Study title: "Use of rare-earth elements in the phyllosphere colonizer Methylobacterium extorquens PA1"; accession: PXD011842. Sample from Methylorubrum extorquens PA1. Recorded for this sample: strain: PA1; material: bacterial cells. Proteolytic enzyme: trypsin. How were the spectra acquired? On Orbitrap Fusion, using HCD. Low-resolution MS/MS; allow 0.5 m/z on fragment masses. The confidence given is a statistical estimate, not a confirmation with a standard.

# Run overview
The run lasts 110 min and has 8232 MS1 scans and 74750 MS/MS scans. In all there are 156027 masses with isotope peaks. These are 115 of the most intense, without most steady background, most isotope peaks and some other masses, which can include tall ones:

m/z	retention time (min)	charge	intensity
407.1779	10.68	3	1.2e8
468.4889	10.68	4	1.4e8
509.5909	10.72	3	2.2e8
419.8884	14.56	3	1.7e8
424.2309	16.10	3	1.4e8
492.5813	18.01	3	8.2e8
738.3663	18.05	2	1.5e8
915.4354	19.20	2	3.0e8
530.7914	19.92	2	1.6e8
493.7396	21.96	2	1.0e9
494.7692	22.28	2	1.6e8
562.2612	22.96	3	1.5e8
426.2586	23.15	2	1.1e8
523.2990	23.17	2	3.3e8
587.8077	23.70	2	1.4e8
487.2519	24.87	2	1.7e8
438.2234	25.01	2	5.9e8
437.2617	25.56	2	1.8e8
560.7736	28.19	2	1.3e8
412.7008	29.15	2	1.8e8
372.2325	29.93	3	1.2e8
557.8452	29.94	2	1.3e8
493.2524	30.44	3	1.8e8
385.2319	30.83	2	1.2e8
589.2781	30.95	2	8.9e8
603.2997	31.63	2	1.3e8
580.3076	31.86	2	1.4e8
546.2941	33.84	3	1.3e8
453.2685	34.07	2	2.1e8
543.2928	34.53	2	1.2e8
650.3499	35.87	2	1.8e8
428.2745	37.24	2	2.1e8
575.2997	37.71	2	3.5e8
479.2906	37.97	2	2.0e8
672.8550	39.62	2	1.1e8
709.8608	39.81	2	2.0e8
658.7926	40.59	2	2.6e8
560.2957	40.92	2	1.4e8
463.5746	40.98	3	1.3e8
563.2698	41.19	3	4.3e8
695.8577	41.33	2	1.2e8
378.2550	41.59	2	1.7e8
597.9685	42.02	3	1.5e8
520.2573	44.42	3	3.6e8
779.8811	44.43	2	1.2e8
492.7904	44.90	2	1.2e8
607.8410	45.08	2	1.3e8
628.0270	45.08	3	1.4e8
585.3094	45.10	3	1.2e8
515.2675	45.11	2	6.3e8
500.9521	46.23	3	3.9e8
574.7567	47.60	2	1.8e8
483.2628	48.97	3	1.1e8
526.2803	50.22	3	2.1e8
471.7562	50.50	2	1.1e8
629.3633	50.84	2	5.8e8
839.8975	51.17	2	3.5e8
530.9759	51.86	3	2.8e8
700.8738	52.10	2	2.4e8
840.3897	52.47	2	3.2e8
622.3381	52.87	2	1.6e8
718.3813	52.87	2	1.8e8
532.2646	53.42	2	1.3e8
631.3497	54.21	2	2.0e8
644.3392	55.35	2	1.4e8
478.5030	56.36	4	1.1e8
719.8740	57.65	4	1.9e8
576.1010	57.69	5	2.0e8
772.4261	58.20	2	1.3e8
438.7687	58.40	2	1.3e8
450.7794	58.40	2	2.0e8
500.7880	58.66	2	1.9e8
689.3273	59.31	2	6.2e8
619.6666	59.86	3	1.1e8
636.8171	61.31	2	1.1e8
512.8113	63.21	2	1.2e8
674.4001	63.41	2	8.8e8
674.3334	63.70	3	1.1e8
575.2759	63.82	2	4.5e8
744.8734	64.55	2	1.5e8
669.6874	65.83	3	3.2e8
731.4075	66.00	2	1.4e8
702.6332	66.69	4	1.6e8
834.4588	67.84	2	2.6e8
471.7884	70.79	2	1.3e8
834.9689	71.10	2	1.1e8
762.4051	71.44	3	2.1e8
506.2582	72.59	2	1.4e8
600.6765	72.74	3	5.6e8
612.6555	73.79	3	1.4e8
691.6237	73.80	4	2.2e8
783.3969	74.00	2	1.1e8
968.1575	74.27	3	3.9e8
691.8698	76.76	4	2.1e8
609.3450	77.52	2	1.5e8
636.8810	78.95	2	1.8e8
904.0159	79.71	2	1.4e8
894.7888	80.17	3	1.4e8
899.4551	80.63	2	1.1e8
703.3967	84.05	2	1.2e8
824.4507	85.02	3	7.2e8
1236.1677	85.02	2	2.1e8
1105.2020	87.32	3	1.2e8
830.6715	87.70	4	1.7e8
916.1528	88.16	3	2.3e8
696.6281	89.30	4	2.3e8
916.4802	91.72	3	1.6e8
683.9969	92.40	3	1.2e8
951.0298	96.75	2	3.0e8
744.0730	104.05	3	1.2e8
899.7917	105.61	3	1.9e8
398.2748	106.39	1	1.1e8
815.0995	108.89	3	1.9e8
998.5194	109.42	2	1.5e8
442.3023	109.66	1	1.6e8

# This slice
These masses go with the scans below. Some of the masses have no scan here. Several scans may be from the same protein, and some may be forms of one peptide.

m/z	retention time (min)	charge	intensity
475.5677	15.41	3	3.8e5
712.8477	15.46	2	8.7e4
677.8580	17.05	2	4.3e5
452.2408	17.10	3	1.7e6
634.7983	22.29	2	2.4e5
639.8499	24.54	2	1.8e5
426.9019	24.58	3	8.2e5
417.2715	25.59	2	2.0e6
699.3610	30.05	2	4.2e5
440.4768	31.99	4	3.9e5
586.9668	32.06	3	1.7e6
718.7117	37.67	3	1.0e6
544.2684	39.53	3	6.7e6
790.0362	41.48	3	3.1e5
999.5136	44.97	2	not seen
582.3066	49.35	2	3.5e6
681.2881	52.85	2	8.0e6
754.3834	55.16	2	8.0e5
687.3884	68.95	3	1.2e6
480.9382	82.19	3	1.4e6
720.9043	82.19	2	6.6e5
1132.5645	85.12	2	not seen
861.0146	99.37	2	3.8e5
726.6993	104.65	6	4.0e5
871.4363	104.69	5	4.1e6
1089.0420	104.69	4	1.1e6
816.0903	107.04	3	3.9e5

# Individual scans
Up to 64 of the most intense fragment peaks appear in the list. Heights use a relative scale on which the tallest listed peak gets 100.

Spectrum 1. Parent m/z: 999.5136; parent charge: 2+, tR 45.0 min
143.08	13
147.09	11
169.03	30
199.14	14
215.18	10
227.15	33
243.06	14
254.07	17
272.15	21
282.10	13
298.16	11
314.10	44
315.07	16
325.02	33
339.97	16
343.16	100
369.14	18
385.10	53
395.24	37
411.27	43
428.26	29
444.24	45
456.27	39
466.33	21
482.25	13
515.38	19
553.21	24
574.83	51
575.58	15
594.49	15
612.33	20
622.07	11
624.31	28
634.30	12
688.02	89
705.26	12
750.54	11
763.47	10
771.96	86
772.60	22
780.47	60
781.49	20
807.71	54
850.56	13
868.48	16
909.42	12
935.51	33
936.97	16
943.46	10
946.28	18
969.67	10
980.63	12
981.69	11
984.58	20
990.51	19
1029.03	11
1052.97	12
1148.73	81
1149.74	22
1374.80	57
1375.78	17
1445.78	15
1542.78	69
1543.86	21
Fragment annotation:
y1 +K: 147.09
y4 +PEA: 444.24
y5 +A: 515.38
y6 +P: 612.33
y8 +PA: 780.47
y9 +E: 909.42
y10 +A: 980.63
y12 +PA: 1148.73
y12++: 574.83
y14 +PE: 1374.80
y14++: 688.02
y15 +A: 1445.78
y16 +P: 1542.78
y16++: 771.96
y17++ +A: 807.71
b2 +IE: 243.06
b3 +A: 314.10
b4 +A: 385.10
b5 +A: 456.27
b6 +P: 553.21
b7 +A: 624.31
b9 +PE: 850.56
a2: 215.18
a5: 428.26
p-H2O++: 990.51
y8 M+1: 781.49
y12 M+1: 1149.74
y14 M+1: 1375.78
y16 M+1: 1543.86
Rank 1: IEAAAPAPEPAAEPAPAPEAK, probability 0.99

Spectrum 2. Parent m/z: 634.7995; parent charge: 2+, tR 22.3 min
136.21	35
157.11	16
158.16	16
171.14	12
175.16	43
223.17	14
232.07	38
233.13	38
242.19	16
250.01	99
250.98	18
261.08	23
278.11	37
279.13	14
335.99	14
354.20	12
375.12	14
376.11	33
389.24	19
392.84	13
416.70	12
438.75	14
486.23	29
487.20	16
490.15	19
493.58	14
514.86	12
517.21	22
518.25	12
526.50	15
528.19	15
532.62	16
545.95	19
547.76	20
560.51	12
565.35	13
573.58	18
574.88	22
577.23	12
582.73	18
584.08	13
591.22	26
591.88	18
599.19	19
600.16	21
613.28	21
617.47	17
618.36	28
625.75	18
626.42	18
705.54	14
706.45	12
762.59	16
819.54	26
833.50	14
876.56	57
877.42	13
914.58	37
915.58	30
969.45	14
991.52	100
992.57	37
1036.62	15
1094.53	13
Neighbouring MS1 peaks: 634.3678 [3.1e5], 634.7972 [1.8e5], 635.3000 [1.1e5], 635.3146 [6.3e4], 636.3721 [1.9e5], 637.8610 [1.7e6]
Fragment annotation:
y1 +R: 175.16
y3 +TI: 389.24
y6 +GAT: 618.36
y7 +S: 705.54
y9 +GG: 819.54
y10 +G: 876.56
y10++: 438.75
y11 +D: 991.52
b2 +NY: 278.11
b12: 1094.53
y1-H2O: 157.11
y1-NH3: 158.16
b2-NH3: 261.08
b3-H2O: 375.12
b3-NH3: 376.11
b5-NH3: 490.15
a2: 250.01
p-H2O++: 625.75
Imm-Y: 136.21
y10 M+1: 877.42
y11 M+1: 992.57
Rank 1: NYDGGGSGATTIR, probability 0.98

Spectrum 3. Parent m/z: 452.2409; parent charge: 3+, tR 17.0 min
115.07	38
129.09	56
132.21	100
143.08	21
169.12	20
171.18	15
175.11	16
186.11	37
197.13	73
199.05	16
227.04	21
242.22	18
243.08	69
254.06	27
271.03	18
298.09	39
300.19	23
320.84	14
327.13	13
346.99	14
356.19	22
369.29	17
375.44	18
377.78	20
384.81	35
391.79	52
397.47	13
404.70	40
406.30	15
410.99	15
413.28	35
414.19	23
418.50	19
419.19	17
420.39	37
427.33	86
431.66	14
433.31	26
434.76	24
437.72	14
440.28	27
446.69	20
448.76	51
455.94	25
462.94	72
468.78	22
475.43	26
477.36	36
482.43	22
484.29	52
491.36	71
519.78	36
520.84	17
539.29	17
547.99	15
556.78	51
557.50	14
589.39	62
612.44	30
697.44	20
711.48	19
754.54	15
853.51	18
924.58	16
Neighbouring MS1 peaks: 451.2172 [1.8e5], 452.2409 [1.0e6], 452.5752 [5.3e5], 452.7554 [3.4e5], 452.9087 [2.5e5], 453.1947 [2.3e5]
Fragment annotation:
y1 +I: 132.21
b2++ +RK: 143.08
b5++ +EPE: 320.84
b6 +A: 711.48
b7++ +A: 391.79
b8 +A: 853.51
b8++: 427.33
b9 +A: 924.58
b9++: 462.94
b10++ +G: 491.36
b11++ +G: 519.78
y2-H2O: 242.22
y3-NH3: 300.19
y5-H2O: 413.28
y6-H2O: 484.29
b10-H2O++: 482.43
b12-H2O++: 539.29
a1: 129.09
y4-H2O or b6++: 356.19
b13++ or a5: 612.44
Rank 1: RKEPEAAAAGGGQI, probability 0.99

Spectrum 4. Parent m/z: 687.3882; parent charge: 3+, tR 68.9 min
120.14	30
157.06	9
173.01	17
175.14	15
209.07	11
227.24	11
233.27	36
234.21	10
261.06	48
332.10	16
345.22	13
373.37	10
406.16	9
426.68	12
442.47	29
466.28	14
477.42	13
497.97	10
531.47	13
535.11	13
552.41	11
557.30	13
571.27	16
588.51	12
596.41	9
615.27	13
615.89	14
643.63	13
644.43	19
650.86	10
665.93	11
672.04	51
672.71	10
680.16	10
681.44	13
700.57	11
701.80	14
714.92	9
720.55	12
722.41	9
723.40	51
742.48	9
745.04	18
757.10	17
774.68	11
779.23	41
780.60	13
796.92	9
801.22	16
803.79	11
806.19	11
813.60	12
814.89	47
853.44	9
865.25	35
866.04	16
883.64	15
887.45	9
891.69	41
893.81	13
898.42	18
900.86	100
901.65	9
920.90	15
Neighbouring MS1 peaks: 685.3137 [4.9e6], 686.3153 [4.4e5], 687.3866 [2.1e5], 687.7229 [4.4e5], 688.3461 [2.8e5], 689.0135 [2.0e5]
Fragment annotation:
y1 +R: 175.14
y3 +AV: 345.22
y5 +PD: 557.30
y12++: 672.04
y13++ +T: 722.41
y14++ +L: 779.23
y15++ +A: 814.89
y16++ +T: 865.25
y17++ +A: 900.86
b2 +LF: 261.06
b3 +A: 332.10
b15++: 801.22
y1-H2O: 157.06
y8-NH3: 898.42
a2: 233.27
p-H2O+++: 681.44
Imm-F: 120.14
Rank 1: LFATALTLSQVTTRPDAVR, probability 0.99

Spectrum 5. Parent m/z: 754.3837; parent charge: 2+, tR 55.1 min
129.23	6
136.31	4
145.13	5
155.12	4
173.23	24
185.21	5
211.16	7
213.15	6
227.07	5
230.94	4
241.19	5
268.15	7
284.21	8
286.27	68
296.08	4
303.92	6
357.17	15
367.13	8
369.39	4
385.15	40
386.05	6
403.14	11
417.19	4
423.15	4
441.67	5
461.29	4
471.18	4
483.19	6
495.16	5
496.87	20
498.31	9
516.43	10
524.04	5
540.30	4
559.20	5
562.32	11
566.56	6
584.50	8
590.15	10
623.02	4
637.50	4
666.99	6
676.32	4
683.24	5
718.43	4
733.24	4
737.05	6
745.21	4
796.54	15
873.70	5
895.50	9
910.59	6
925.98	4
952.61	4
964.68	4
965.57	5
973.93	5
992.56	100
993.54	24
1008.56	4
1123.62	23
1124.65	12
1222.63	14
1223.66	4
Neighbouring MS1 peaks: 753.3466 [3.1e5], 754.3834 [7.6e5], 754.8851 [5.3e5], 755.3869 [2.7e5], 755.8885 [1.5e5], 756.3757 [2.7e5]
Fragment annotation:
y7: 796.54
y8 +V: 895.50
y9 +P: 992.56
y9++: 496.87
y10 +M: 1123.62
y10++: 562.32
y11 +V: 1222.63
b2 +TA: 173.23
b3 +I: 286.27
b4 +V: 385.15
b5 +M: 516.43
b2-H2O: 155.12
b5-H2O: 498.31
a2: 145.13
b4 M+1: 386.05
y9 M+1: 993.54
y10 M+1: 1124.65
y11 M+1: 1223.66
Rank 1: TAIVMPVYNEGSAR, probability 0.90

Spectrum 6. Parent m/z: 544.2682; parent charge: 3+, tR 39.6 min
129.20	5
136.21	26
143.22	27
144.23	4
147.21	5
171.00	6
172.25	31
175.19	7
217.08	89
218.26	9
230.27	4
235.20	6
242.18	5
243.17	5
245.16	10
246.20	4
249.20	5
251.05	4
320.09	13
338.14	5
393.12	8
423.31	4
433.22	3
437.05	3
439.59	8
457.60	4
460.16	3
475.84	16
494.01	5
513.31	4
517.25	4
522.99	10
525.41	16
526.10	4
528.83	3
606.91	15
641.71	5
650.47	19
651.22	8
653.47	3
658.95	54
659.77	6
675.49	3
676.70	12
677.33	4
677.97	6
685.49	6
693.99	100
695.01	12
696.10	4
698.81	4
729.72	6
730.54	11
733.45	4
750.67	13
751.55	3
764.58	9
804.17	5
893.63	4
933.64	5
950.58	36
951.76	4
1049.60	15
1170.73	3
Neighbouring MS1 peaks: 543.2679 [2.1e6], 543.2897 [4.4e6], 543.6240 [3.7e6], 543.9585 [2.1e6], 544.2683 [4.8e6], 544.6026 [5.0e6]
Fragment annotation:
y1 +R: 175.19
y5: 650.47
y6 +N: 764.58
y7 +E: 893.63
y8 +G: 950.58
y8++: 475.84
y9 +V: 1049.60
y9++: 525.41
y10++ +Y: 606.91
y12++ +SS: 693.99
y13++ +I: 750.67
b2 +MI: 245.16
a2: 217.08
Imm-Y: 136.21
y8 M+1: 951.76
Rank 1: MISSYVGENKEFAR, probability 0.99

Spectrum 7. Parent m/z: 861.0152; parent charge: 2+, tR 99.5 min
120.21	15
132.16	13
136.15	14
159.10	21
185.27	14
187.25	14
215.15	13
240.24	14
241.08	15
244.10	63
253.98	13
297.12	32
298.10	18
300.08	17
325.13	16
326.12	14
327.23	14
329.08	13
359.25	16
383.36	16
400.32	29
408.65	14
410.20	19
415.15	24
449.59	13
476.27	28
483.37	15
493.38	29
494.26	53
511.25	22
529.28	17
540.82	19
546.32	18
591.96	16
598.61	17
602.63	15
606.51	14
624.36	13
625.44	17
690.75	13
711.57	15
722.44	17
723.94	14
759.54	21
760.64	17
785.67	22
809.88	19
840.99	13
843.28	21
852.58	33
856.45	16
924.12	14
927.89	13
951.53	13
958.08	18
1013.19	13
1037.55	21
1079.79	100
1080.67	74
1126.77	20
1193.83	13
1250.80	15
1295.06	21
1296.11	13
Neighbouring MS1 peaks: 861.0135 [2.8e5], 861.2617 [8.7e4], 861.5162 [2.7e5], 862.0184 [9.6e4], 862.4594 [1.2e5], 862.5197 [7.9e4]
Fragment annotation:
y6: 598.61
y7 +L: 711.57
y11: 1079.79
b2 +SV: 187.25
b6: 529.28
b4-H2O: 297.12
b5-H2O: 410.20
b6-H2O: 511.25
b7-H2O: 624.36
a2: 159.10
a5: 400.32
b3 or y2: 244.10
y11 M+1: 1080.67
Rank 1: SVGALTLPEAALLAGLPK, probability 0.90

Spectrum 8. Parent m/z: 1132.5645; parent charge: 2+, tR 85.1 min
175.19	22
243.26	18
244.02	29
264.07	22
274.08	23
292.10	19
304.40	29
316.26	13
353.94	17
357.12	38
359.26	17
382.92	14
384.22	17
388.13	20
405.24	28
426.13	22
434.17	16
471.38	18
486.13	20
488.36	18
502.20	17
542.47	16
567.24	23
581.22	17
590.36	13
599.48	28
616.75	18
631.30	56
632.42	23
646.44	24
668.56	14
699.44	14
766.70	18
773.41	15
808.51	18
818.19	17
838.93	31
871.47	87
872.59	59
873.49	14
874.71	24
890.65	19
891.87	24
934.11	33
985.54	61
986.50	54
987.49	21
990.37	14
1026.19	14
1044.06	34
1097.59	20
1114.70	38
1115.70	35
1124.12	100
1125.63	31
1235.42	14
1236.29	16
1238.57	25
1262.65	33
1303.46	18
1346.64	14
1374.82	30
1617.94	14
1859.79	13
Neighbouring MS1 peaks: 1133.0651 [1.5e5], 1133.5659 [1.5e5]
Fragment annotation:
y1 +R: 175.19
y2 +E: 304.40
y4 +LA: 488.36
y6 +GT: 646.44
y8 +PQ: 871.47
y9 +N: 985.54
y12 +IEF: 1374.82
b2 +QY: 292.10
b3 +L: 405.24
b8: 890.65
y4-NH3: 471.38
b2-H2O: 274.08
b3-NH3: 388.13
b5-NH3: 502.20
b11-NH3: 1262.65
a2: 264.07
b6-NH3 or y11++: 631.30
y8 M+1: 872.59
Rank 1: QYLGGELEIEFNPQGTLAER, probability 0.99

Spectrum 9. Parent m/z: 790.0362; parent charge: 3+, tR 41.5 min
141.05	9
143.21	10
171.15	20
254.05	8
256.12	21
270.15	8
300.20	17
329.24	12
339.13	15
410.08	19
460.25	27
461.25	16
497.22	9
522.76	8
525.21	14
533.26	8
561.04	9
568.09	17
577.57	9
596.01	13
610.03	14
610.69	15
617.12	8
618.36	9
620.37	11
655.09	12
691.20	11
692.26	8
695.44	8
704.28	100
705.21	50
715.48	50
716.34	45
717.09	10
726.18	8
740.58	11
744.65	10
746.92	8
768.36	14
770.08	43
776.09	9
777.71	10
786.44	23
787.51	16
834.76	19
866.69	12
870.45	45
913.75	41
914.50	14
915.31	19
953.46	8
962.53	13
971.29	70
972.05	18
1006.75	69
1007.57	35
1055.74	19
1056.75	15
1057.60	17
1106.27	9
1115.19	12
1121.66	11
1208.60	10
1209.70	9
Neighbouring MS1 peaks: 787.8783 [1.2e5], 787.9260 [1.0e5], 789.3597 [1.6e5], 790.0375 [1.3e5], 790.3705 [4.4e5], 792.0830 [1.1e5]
Fragment annotation:
y10++: 568.09
y12++ +MD: 691.20
y13++ +V: 740.58
y15++ +ST: 834.76
y17++ +SA: 913.75
y18++ +D: 971.29
y19++ +A: 1006.75
b1 +[Carbamyl]-P: 141.05
b2 +D: 256.12
b14++: 744.65
b3-H2O: 339.13
b4-H2O: 410.08
b5-H2O: 525.21
a3: 329.24
Rank 1: [Carbamyl]-PDTADSASTVMDRPVAHQAEAR, probability 0.55

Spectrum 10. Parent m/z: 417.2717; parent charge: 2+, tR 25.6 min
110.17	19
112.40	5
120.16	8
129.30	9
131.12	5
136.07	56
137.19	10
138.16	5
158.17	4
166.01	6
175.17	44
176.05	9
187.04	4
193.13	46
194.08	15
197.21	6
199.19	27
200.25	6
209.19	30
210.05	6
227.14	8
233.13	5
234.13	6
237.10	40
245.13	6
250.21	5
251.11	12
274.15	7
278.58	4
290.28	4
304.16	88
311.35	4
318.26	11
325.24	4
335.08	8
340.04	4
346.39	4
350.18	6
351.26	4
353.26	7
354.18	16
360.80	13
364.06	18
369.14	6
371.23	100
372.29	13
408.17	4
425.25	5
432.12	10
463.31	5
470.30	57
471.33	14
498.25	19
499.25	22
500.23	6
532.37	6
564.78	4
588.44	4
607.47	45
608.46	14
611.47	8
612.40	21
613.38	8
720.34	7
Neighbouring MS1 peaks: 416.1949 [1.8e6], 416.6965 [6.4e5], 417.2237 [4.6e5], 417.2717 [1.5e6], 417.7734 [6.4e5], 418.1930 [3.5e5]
Fragment annotation:
y1 +R: 175.17
y2 +V: 274.15
y3 +P: 371.23
y4 +V: 470.30
y5 +H: 607.47
y5++: 304.16
y6 +L: 720.34
y6++: 360.80
b2 +IL: 227.14
b3 +H: 364.06
b4 +V: 463.31
y1-NH3: 158.17
y3-H2O: 353.26
y3-NH3: 354.18
b2-H2O: 209.19
a2: 199.19
Imm-H: 110.17
y3 M+1: 372.29
y4 M+1: 471.33
y5 M+1: 608.46
Rank 1: ILHVPVR, probability 0.99

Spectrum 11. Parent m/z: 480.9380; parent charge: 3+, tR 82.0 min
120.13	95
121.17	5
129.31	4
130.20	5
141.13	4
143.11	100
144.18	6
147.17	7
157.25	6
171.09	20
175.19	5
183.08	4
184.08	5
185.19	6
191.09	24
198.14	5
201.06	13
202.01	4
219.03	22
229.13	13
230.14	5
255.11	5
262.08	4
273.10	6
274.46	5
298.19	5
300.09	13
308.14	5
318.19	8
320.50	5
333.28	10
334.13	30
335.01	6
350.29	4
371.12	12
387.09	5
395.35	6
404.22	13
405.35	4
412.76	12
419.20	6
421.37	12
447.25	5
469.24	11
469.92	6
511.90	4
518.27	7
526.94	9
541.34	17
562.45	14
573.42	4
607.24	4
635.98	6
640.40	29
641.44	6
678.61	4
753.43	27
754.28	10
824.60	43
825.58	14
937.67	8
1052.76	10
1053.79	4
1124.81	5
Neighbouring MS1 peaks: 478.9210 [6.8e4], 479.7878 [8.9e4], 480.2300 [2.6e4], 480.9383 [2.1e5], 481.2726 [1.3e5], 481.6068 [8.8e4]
Fragment annotation:
y1 +K: 147.17
y2 +W: 333.28
y3 +A: 404.22
y4 +H: 541.34
y5 +V: 640.40
y6 +I: 753.43
y7 +A: 824.60
y7++: 412.76
y8 +L: 937.67
y8++: 469.24
y9 +D: 1052.76
y9++: 526.94
y10++ +A: 562.45
y11++ +F: 635.98
b2 +GL: 171.09
b3 +F: 318.19
y1-NH3: 130.20
b4-H2O: 371.12
a2: 143.11
b3-H2O or b6-H2O++: 300.09
Imm-F: 120.13
y3 M+1: 405.35
y5 M+1: 641.44
y6 M+1: 754.28
y7 M+1: 825.58
y9 M+1: 1053.79
Rank 1: GLFADLAIVHAWK, probability 0.99

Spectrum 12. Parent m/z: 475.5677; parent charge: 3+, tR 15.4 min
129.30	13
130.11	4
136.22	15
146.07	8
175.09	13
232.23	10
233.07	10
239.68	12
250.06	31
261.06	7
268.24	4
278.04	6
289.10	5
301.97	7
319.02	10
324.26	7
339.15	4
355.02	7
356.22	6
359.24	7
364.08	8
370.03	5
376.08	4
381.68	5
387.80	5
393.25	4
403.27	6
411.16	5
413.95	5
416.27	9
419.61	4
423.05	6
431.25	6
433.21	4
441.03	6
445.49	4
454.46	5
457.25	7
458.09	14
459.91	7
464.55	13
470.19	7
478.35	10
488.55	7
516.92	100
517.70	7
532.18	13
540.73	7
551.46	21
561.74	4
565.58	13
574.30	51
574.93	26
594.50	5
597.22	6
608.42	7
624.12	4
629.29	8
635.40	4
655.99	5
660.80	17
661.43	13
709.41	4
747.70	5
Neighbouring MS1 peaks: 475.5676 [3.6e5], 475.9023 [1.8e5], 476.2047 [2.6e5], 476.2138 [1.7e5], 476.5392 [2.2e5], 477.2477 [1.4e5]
Compared with scan 2, this peptide measures about 156.10 Da heavier. Recurring here: scan 2's b2 and y1. Moved by the same mass, divided by the ion's charge: that scan's y10++ to 516.92 (y11++ here).
Fragment annotation:
y1 +R: 175.09
y7++: 387.80
y9++ +GS: 459.91
y11++ +GG: 516.92
y12++ +D: 574.30
y13++ +Y: 655.99
b2 +NY: 278.04
b3 +D: 393.25
a2: 250.06
Imm-Y: 136.22
Rank 1: NYDGGGSGATTIRR, probability 0.99

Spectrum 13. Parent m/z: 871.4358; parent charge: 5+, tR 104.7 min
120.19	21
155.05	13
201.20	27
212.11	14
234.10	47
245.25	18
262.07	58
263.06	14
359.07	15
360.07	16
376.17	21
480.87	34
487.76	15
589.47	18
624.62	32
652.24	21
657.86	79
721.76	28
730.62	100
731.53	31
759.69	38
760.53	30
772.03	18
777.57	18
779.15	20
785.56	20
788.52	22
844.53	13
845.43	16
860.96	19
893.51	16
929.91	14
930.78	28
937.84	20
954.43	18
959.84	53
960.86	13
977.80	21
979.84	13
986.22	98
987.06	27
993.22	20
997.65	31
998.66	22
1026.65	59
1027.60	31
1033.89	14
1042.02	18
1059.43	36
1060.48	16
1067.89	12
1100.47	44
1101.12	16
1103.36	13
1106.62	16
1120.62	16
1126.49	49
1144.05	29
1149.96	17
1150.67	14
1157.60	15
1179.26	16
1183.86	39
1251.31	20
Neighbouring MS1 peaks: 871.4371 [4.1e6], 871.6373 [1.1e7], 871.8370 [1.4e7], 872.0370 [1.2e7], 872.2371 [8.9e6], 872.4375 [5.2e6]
Fragment annotation:
y7: 759.69
y9 +HT: 997.65
y11++ +HI: 624.62
y13++ +PD: 730.62
y15++ +ID: 844.53
y17++ +GE: 937.84
y18++ +P: 986.22
y20++ +VE: 1100.47
y24+++: 893.51
y26+++ +AQ: 959.84
y28+++ +TV: 1026.65
y29+++ +V: 1059.43
y32+++ +AAE: 1149.96
b2 +NF: 262.07
b3 +N: 376.17
b2-NH3: 245.25
a2: 234.10
Imm-F: 120.19
y9 M+1: 998.66
Rank 1: NFNPMMATAAEVTVAQVEHLVEPGEIDPDHIHTPGIFIGR, probability 0.90

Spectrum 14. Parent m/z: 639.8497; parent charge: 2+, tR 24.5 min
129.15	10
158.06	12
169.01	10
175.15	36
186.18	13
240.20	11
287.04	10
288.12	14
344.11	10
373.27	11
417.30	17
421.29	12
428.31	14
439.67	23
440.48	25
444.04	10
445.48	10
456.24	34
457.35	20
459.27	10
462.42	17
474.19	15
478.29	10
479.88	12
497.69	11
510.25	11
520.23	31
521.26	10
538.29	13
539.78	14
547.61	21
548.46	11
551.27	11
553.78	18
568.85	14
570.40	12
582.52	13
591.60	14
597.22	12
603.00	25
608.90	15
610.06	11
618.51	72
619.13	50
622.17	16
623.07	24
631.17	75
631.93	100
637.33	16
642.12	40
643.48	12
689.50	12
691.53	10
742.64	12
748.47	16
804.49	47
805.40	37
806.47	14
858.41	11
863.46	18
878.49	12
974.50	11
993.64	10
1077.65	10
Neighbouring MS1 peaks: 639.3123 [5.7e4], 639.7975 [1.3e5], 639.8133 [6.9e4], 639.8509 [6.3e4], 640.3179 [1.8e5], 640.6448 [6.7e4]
Fragment annotation:
y1 +R: 175.15
y4 +PIA: 456.24
y6 +SV: 642.12
y8 +HV: 878.49
b2 +GQ: 186.18
b3 +T: 287.04
b4 +G: 344.11
b7 +GHV: 637.33
y10-H2O: 974.50
b2-NH3: 169.01
b6-H2O: 520.23
a5: 373.27
a2 or y1-NH3: 158.06
b6 or y5-NH3: 538.29
p-H2O++: 631.17
b6-H2O M+1: 521.26
Rank 1: GQTGGHVSVPIAR, probability 0.99

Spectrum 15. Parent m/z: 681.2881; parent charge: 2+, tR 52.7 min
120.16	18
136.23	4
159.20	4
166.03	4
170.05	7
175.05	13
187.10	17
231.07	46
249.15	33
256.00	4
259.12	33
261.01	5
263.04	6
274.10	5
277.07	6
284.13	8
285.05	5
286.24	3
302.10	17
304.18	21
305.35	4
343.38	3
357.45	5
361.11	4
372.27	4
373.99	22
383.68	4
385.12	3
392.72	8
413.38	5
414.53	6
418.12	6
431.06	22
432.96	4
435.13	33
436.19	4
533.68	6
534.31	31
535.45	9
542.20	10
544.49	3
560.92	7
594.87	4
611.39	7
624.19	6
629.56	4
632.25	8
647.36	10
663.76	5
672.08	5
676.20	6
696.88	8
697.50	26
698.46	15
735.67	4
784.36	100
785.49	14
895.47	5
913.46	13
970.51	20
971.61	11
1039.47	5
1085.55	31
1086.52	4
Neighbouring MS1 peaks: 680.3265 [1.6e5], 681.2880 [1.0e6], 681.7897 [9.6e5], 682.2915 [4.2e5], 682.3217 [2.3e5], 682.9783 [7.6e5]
Fragment annotation:
y1 +R: 175.05
y2 +E: 304.18
y3 +M: 435.13
y4 +V: 534.31
y5 +Y: 697.50
y6 +S: 784.36
y6++: 392.72
y7 +E: 913.46
y8 +G: 970.51
y9 +D: 1085.55
b2 +EF: 277.07
y3-NH3: 418.12
y7-H2O: 895.47
b2-H2O: 259.12
b3-H2O: 373.99
b4-H2O: 431.06
b6-H2O: 647.36
a2: 249.15
Imm-F: 120.16
Imm-Y: 136.23
y3 M+1: 436.19
y4 M+1: 535.45
y5 M+1: 698.46
y6 M+1: 785.49
y8 M+1: 971.61
y9 M+1: 1086.52
Rank 1: EFDGESYVMER, probability 0.99

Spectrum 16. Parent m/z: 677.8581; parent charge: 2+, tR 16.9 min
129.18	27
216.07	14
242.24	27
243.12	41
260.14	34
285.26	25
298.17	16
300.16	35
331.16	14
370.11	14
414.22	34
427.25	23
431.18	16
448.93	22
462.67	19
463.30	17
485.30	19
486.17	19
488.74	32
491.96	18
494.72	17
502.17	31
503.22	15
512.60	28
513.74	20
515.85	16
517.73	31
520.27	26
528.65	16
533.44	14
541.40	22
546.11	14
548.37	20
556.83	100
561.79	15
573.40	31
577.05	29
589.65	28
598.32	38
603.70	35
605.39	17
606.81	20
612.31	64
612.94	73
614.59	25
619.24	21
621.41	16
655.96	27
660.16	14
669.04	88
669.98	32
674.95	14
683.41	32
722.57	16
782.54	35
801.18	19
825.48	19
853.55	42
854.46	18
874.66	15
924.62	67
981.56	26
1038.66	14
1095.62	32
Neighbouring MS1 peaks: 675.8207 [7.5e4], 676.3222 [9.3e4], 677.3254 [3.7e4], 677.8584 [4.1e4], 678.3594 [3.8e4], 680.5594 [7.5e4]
Fragment annotation:
y2 +QI: 260.14
y5 +GGG: 431.18
y6 +A: 502.17
y7 +A: 573.40
b2 +RK: 285.26
b3 +E: 414.22
b7: 782.54
b8 +A: 853.55
b9 +A: 924.62
b10 +G: 981.56
b11 +G: 1038.66
b12 +G: 1095.62
y2-H2O: 242.24
y6-NH3: 485.30
a1: 129.18
p-H2O++: 669.04
b8 M+1: 854.46
Rank 1: RKEPEAAAAGGGQI, probability 0.99

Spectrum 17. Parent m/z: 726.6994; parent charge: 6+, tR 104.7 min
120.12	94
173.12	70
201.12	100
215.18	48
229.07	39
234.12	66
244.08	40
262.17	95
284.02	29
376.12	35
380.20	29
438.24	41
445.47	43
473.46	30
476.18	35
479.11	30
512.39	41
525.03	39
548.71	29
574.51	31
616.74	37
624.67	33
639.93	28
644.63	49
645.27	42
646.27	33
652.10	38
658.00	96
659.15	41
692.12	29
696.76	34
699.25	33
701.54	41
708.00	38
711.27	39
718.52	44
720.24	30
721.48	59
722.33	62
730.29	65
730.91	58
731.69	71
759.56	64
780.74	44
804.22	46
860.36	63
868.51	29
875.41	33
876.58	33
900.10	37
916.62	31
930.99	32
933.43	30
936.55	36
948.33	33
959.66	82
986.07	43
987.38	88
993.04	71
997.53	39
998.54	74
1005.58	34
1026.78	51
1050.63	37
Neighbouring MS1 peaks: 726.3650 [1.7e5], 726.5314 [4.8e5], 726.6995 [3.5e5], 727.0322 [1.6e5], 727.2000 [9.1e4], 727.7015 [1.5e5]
Fragment annotation:
y7: 759.56
y7++: 380.20
y9 +HT: 997.53
b2 +NF: 262.17
b3 +N: 376.12
a2: 234.12
y8 or y23+++: 860.36
Imm-F: 120.12
Rank 1: NFNPMMATAAEVTVAQVEHLVEPGEIDPDHIHTPGIFIGR selected as M+2, probability 0.90

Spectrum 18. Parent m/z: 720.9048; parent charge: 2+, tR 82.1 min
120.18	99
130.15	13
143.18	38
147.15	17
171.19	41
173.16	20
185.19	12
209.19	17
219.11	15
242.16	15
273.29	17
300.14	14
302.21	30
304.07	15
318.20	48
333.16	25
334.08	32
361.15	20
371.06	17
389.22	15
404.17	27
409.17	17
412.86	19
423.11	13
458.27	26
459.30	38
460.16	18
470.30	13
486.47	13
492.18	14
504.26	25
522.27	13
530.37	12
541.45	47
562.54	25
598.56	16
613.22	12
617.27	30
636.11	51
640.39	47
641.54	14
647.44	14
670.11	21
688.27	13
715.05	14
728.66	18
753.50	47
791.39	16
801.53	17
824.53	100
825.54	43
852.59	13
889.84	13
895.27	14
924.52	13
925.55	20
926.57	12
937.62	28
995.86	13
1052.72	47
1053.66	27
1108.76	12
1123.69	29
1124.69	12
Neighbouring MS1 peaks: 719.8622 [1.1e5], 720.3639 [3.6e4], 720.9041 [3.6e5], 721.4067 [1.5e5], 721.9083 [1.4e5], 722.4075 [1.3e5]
Same neutral mass as scan 11, in a different charge state and at about the same time. The peaks in common include that scan's y5, y6, y7, y7++, y8, y9, y10++ and y11++.
Fragment annotation:
y1 +K: 147.15
y2 +W: 333.16
y3 +A: 404.17
y4 +H: 541.45
y5 +V: 640.39
y6 +I: 753.50
y7 +A: 824.53
y7++: 412.86
y8 +L: 937.62
y9 +D: 1052.72
y10 +A: 1123.69
y10++: 562.54
y11++ +F: 636.11
b2 +GL: 171.19
b3 +F: 318.20
b4 +A: 389.22
b5 +D: 504.26
b6 +L: 617.27
b7 +A: 688.27
b8 +I: 801.53
b11 +VHA: 1108.76
y1-NH3: 130.15
b3-H2O: 300.14
a2: 143.18
Imm-F: 120.18
y5 M+1: 641.54
y7 M+1: 825.54
y9 M+1: 1053.66
y10 M+1: 1124.69
Rank 1: GLFADLAIVHAWK, probability 0.99

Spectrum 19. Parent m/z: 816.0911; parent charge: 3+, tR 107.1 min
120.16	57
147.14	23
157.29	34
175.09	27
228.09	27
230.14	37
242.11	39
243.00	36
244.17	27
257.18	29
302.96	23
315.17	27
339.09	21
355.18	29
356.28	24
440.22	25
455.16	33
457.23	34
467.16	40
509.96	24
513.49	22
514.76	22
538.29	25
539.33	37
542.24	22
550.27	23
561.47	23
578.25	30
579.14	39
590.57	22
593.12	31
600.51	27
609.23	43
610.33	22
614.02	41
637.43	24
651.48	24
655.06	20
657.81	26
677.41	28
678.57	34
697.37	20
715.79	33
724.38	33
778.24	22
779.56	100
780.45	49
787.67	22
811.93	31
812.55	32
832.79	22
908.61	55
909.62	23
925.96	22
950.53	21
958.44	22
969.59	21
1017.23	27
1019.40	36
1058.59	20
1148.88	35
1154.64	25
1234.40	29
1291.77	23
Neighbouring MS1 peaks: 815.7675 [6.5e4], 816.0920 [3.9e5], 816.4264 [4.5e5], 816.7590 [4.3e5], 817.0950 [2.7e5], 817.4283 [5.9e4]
Fragment annotation:
y1 +R: 175.09
y3 +YE: 467.16
y4 +A: 538.29
y5 +A: 609.23
y7 +GL: 779.56
y8 +E: 908.61
y12: 1291.77
b5: 457.23
b12++: 578.25
b13++ +A: 614.02
y12-H2O++: 637.43
b5-NH3: 440.22
y7 M+1: 780.45
y8 M+1: 909.62
Rank 1: ATVNAGLQSALEAALQEGLAAYER, probability 0.90

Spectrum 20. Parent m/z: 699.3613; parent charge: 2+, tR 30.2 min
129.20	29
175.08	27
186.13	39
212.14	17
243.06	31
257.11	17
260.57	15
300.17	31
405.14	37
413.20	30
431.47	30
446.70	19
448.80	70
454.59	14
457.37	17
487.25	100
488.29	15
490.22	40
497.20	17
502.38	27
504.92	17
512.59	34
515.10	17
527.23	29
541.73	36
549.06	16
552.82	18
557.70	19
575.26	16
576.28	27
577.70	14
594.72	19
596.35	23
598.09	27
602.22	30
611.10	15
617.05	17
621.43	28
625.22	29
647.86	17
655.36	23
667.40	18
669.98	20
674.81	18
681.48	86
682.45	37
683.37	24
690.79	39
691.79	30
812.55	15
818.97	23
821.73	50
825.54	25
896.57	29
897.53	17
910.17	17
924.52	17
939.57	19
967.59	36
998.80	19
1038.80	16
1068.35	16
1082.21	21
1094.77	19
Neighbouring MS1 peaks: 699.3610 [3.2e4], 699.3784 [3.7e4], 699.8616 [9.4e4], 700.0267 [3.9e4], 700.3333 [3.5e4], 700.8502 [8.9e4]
Fragment annotation:
y5: 431.47
y6 +A: 502.38
y13++: 621.43
b3 +RK[Carbamyl]E: 457.37
b7: 825.54
b8 +A: 896.57
b8++: 448.80
b9 +A: 967.59
y11-NH3: 924.52
a1: 129.20
a2: 300.17
a5: 655.36
y5-H2O or b7++: 413.20
p-H2O++: 690.79
b8 M+1: 897.53
Rank 1: RK[Carbamyl]EPEAAAAGGGQI, probability 0.45 / [Carbamyl]-RKEPEAAAAGGGQI, probability 0.30

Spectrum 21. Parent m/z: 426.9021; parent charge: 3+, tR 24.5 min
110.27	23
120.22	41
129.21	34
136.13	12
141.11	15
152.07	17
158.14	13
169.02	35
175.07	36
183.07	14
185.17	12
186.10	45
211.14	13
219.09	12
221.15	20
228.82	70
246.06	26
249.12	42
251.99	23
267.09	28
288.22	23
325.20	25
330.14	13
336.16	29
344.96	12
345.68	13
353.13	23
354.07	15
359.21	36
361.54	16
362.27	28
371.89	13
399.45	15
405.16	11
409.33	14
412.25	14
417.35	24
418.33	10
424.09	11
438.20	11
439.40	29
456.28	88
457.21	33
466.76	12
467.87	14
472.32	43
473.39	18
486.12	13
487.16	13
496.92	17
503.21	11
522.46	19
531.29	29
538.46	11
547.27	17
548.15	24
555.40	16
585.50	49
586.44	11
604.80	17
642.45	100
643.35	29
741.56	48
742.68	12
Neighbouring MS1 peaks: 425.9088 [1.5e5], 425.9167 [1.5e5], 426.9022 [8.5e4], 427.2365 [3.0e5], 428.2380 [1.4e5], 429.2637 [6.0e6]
The same neutral mass as scan 14, at another charge and at about the same time. Shared peaks include that scan's b2, y1, y4 and y6.
Fragment annotation:
y1 +R: 175.07
y2 +A: 246.06
y3 +I: 359.21
y4 +P: 456.28
y4++: 228.82
y5 +V: 555.40
y6 +S: 642.45
y7 +V: 741.56
y10++ +GGH: 496.92
y11++ +T: 547.27
b2 +GQ: 186.10
b9++: 412.25
b2-NH3: 169.02
y4 M+1: 457.21
y6 M+1: 643.35
y7 M+1: 742.68
Rank 1: GQTGGHVSVPIAR, probability 0.99

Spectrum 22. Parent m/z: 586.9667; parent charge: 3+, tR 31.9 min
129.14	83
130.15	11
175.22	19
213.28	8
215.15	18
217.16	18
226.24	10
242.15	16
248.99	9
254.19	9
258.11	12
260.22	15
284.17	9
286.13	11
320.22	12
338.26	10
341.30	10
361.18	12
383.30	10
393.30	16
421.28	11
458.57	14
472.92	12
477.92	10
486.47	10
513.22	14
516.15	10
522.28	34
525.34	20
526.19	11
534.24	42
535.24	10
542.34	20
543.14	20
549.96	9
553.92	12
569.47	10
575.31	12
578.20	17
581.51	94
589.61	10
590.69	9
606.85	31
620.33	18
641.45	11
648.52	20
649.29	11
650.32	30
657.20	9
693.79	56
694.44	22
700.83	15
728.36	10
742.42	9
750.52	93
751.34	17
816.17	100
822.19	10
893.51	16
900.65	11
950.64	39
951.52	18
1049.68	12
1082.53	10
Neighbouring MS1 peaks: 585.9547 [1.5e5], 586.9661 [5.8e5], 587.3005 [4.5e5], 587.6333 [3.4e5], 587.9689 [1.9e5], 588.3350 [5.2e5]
Compared with scan 6, the neutral mass is about 128.10 Da heavier. Shared peaks include scan 6's y1, y7, y8, y9, y9++, y10++, y12++ and y13++.
Fragment annotation:
y1 +R: 175.22
y3 +FA: 393.30
y4 +E: 522.28
y7 +ENK: 893.51
y8 +G: 950.64
y9 +V: 1049.68
y9++: 525.34
y10++ +Y: 606.85
y12++ +SS: 693.79
y13++ +I: 750.52
y14++ +M: 816.17
b2 +KM: 260.22
b2-H2O: 242.15
y5 or y11++: 650.32
y8 M+1: 951.52
Rank 1: KMISSYVGENKEFAR, probability 0.99

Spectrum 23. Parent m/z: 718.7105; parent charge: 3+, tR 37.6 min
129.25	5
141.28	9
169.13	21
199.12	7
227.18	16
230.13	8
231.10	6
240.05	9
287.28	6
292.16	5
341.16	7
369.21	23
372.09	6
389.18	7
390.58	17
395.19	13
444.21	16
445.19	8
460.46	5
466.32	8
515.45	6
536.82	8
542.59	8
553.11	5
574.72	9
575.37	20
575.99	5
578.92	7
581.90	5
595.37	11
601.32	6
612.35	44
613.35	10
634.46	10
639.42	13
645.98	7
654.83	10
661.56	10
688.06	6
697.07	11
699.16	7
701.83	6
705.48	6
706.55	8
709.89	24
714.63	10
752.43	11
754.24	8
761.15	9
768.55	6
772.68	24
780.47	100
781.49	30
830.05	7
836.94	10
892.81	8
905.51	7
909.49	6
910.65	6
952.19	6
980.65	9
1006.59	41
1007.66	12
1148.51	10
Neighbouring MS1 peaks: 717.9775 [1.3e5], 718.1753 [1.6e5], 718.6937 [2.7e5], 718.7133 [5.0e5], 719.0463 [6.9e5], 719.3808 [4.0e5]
Compared with scan 1, the neutral mass is about 156.10 Da heavier. Shared peaks include that scan's y4, y5, y9, y10, y12 and y12++. Shifted by that mass: scan 1's b9 to 1006.59 (b10 here).
Fragment annotation:
y4: 444.21
y5 +A: 515.45
y9: 909.49
y10 +A: 980.65
y12 +PA: 1148.51
y12++: 574.72
y13++ +E: 639.42
b10: 1006.59
y15-H2O++: 714.63
b12-H2O++: 578.92
a8: 752.43
b6-NH3 or y6-NH3: 595.37
y6 or b6: 612.35
y8 or b8: 780.47
b10 M+1: 1007.66
Rank 1: RIEAAAPAPEPAAEPAPAPEAK, probability 0.90

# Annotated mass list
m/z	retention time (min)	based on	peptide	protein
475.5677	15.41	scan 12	NYDGGGSGATTIRR	Putative penicillin-binding protein 1A bifunctional (A0A2N9AVW8)
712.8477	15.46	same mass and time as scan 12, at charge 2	NYDGGGSGATTIRR	Putative penicillin-binding protein 1A bifunctional (A0A2N9AVW8)
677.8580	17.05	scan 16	RKEPEAAAAGGGQI	atoD
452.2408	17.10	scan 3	RKEPEAAAAGGGQI	atoD
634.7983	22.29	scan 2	NYDGGGSGATTIR	Putative penicillin-binding protein 1A bifunctional (A0A2N9AVW8)
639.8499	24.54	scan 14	GQTGGHVSVPIAR	Putative penicillin-binding protein 1A bifunctional (A0A2N9AVW8)
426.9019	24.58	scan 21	GQTGGHVSVPIAR	Putative penicillin-binding protein 1A bifunctional (A0A2N9AVW8)
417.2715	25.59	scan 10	ILHVPVR	atoD
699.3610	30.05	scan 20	RK[Carbamyl]EPEAAAAGGGQI (only a guess)	atoD, if the peptide is right
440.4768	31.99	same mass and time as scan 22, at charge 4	KMISSYVGENKEFAR	atoD
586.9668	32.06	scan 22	KMISSYVGENKEFAR	atoD
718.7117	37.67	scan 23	RIEAAAPAPEPAAEPAPAPEAK	Putative penicillin-binding protein 1A bifunctional (A0A2N9AVW8)
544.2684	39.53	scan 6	MISSYVGENKEFAR	atoD
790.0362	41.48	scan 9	[Carbamyl]-PDTADSASTVMDRPVAHQAEAR (uncertain)	Glucans biosynthesis glucosyltransferase H (A0A2N9AMA7), if the peptide is right
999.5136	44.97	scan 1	IEAAAPAPEPAAEPAPAPEAK	Putative penicillin-binding protein 1A bifunctional (A0A2N9AVW8)
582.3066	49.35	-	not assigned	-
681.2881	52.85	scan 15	EFDGESYVMER	atoD
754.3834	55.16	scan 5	TAIVMPVYNEGSAR	Glucans biosynthesis glucosyltransferase H (A0A2N9AMA7)
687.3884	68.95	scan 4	LFATALTLSQVTTRPDAVR	Putative penicillin-binding protein 1A bifunctional (A0A2N9AVW8)
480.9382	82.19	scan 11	GLFADLAIVHAWK	atoD
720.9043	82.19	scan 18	GLFADLAIVHAWK	atoD
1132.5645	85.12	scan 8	QYLGGELEIEFNPQGTLAER	atoD
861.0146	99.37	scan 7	SVGALTLPEAALLAGLPK	Putative penicillin-binding protein 1A bifunctional (A0A2N9AVW8)
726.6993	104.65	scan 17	NFNPMMATAAEVTVAQVEHLVEPGEIDPDHIHTPGIFIGR selected as M+2	atoD
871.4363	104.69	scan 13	NFNPMMATAAEVTVAQVEHLVEPGEIDPDHIHTPGIFIGR	atoD
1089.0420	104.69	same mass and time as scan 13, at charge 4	NFNPMMATAAEVTVAQVEHLVEPGEIDPDHIHTPGIFIGR	atoD
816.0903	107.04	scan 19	ATVNAGLQSALEAALQEGLAAYER	Putative penicillin-binding protein 1A bifunctional (A0A2N9AVW8)

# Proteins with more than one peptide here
- Scans 1, 2, 4, 7, 12, 14, 19, 21 and 23: 8 peptides of Putative penicillin-binding protein 1A bifunctional (TK0001_4877, A0A2N9AVW8, Methylorubrum extorquens). These scans cover residues 8-26, 281-298, 384-407, 427-448, 633-646 and 823-835 of its 1017 residues.
- Scans 3, 6, 8, 10, 11, 13, 15, 16, 17, 18 and 22: 8 peptides of Acetyl-CoA:acetoacetyl-CoA transferase, alpha subunit (atoD, A0A1S1NZ53, Methylorubrum extorquens). These scans cover residues 73-107, 136-159, 174-220 and 232-245 of its 245 residues. Scan 20 may belong here too.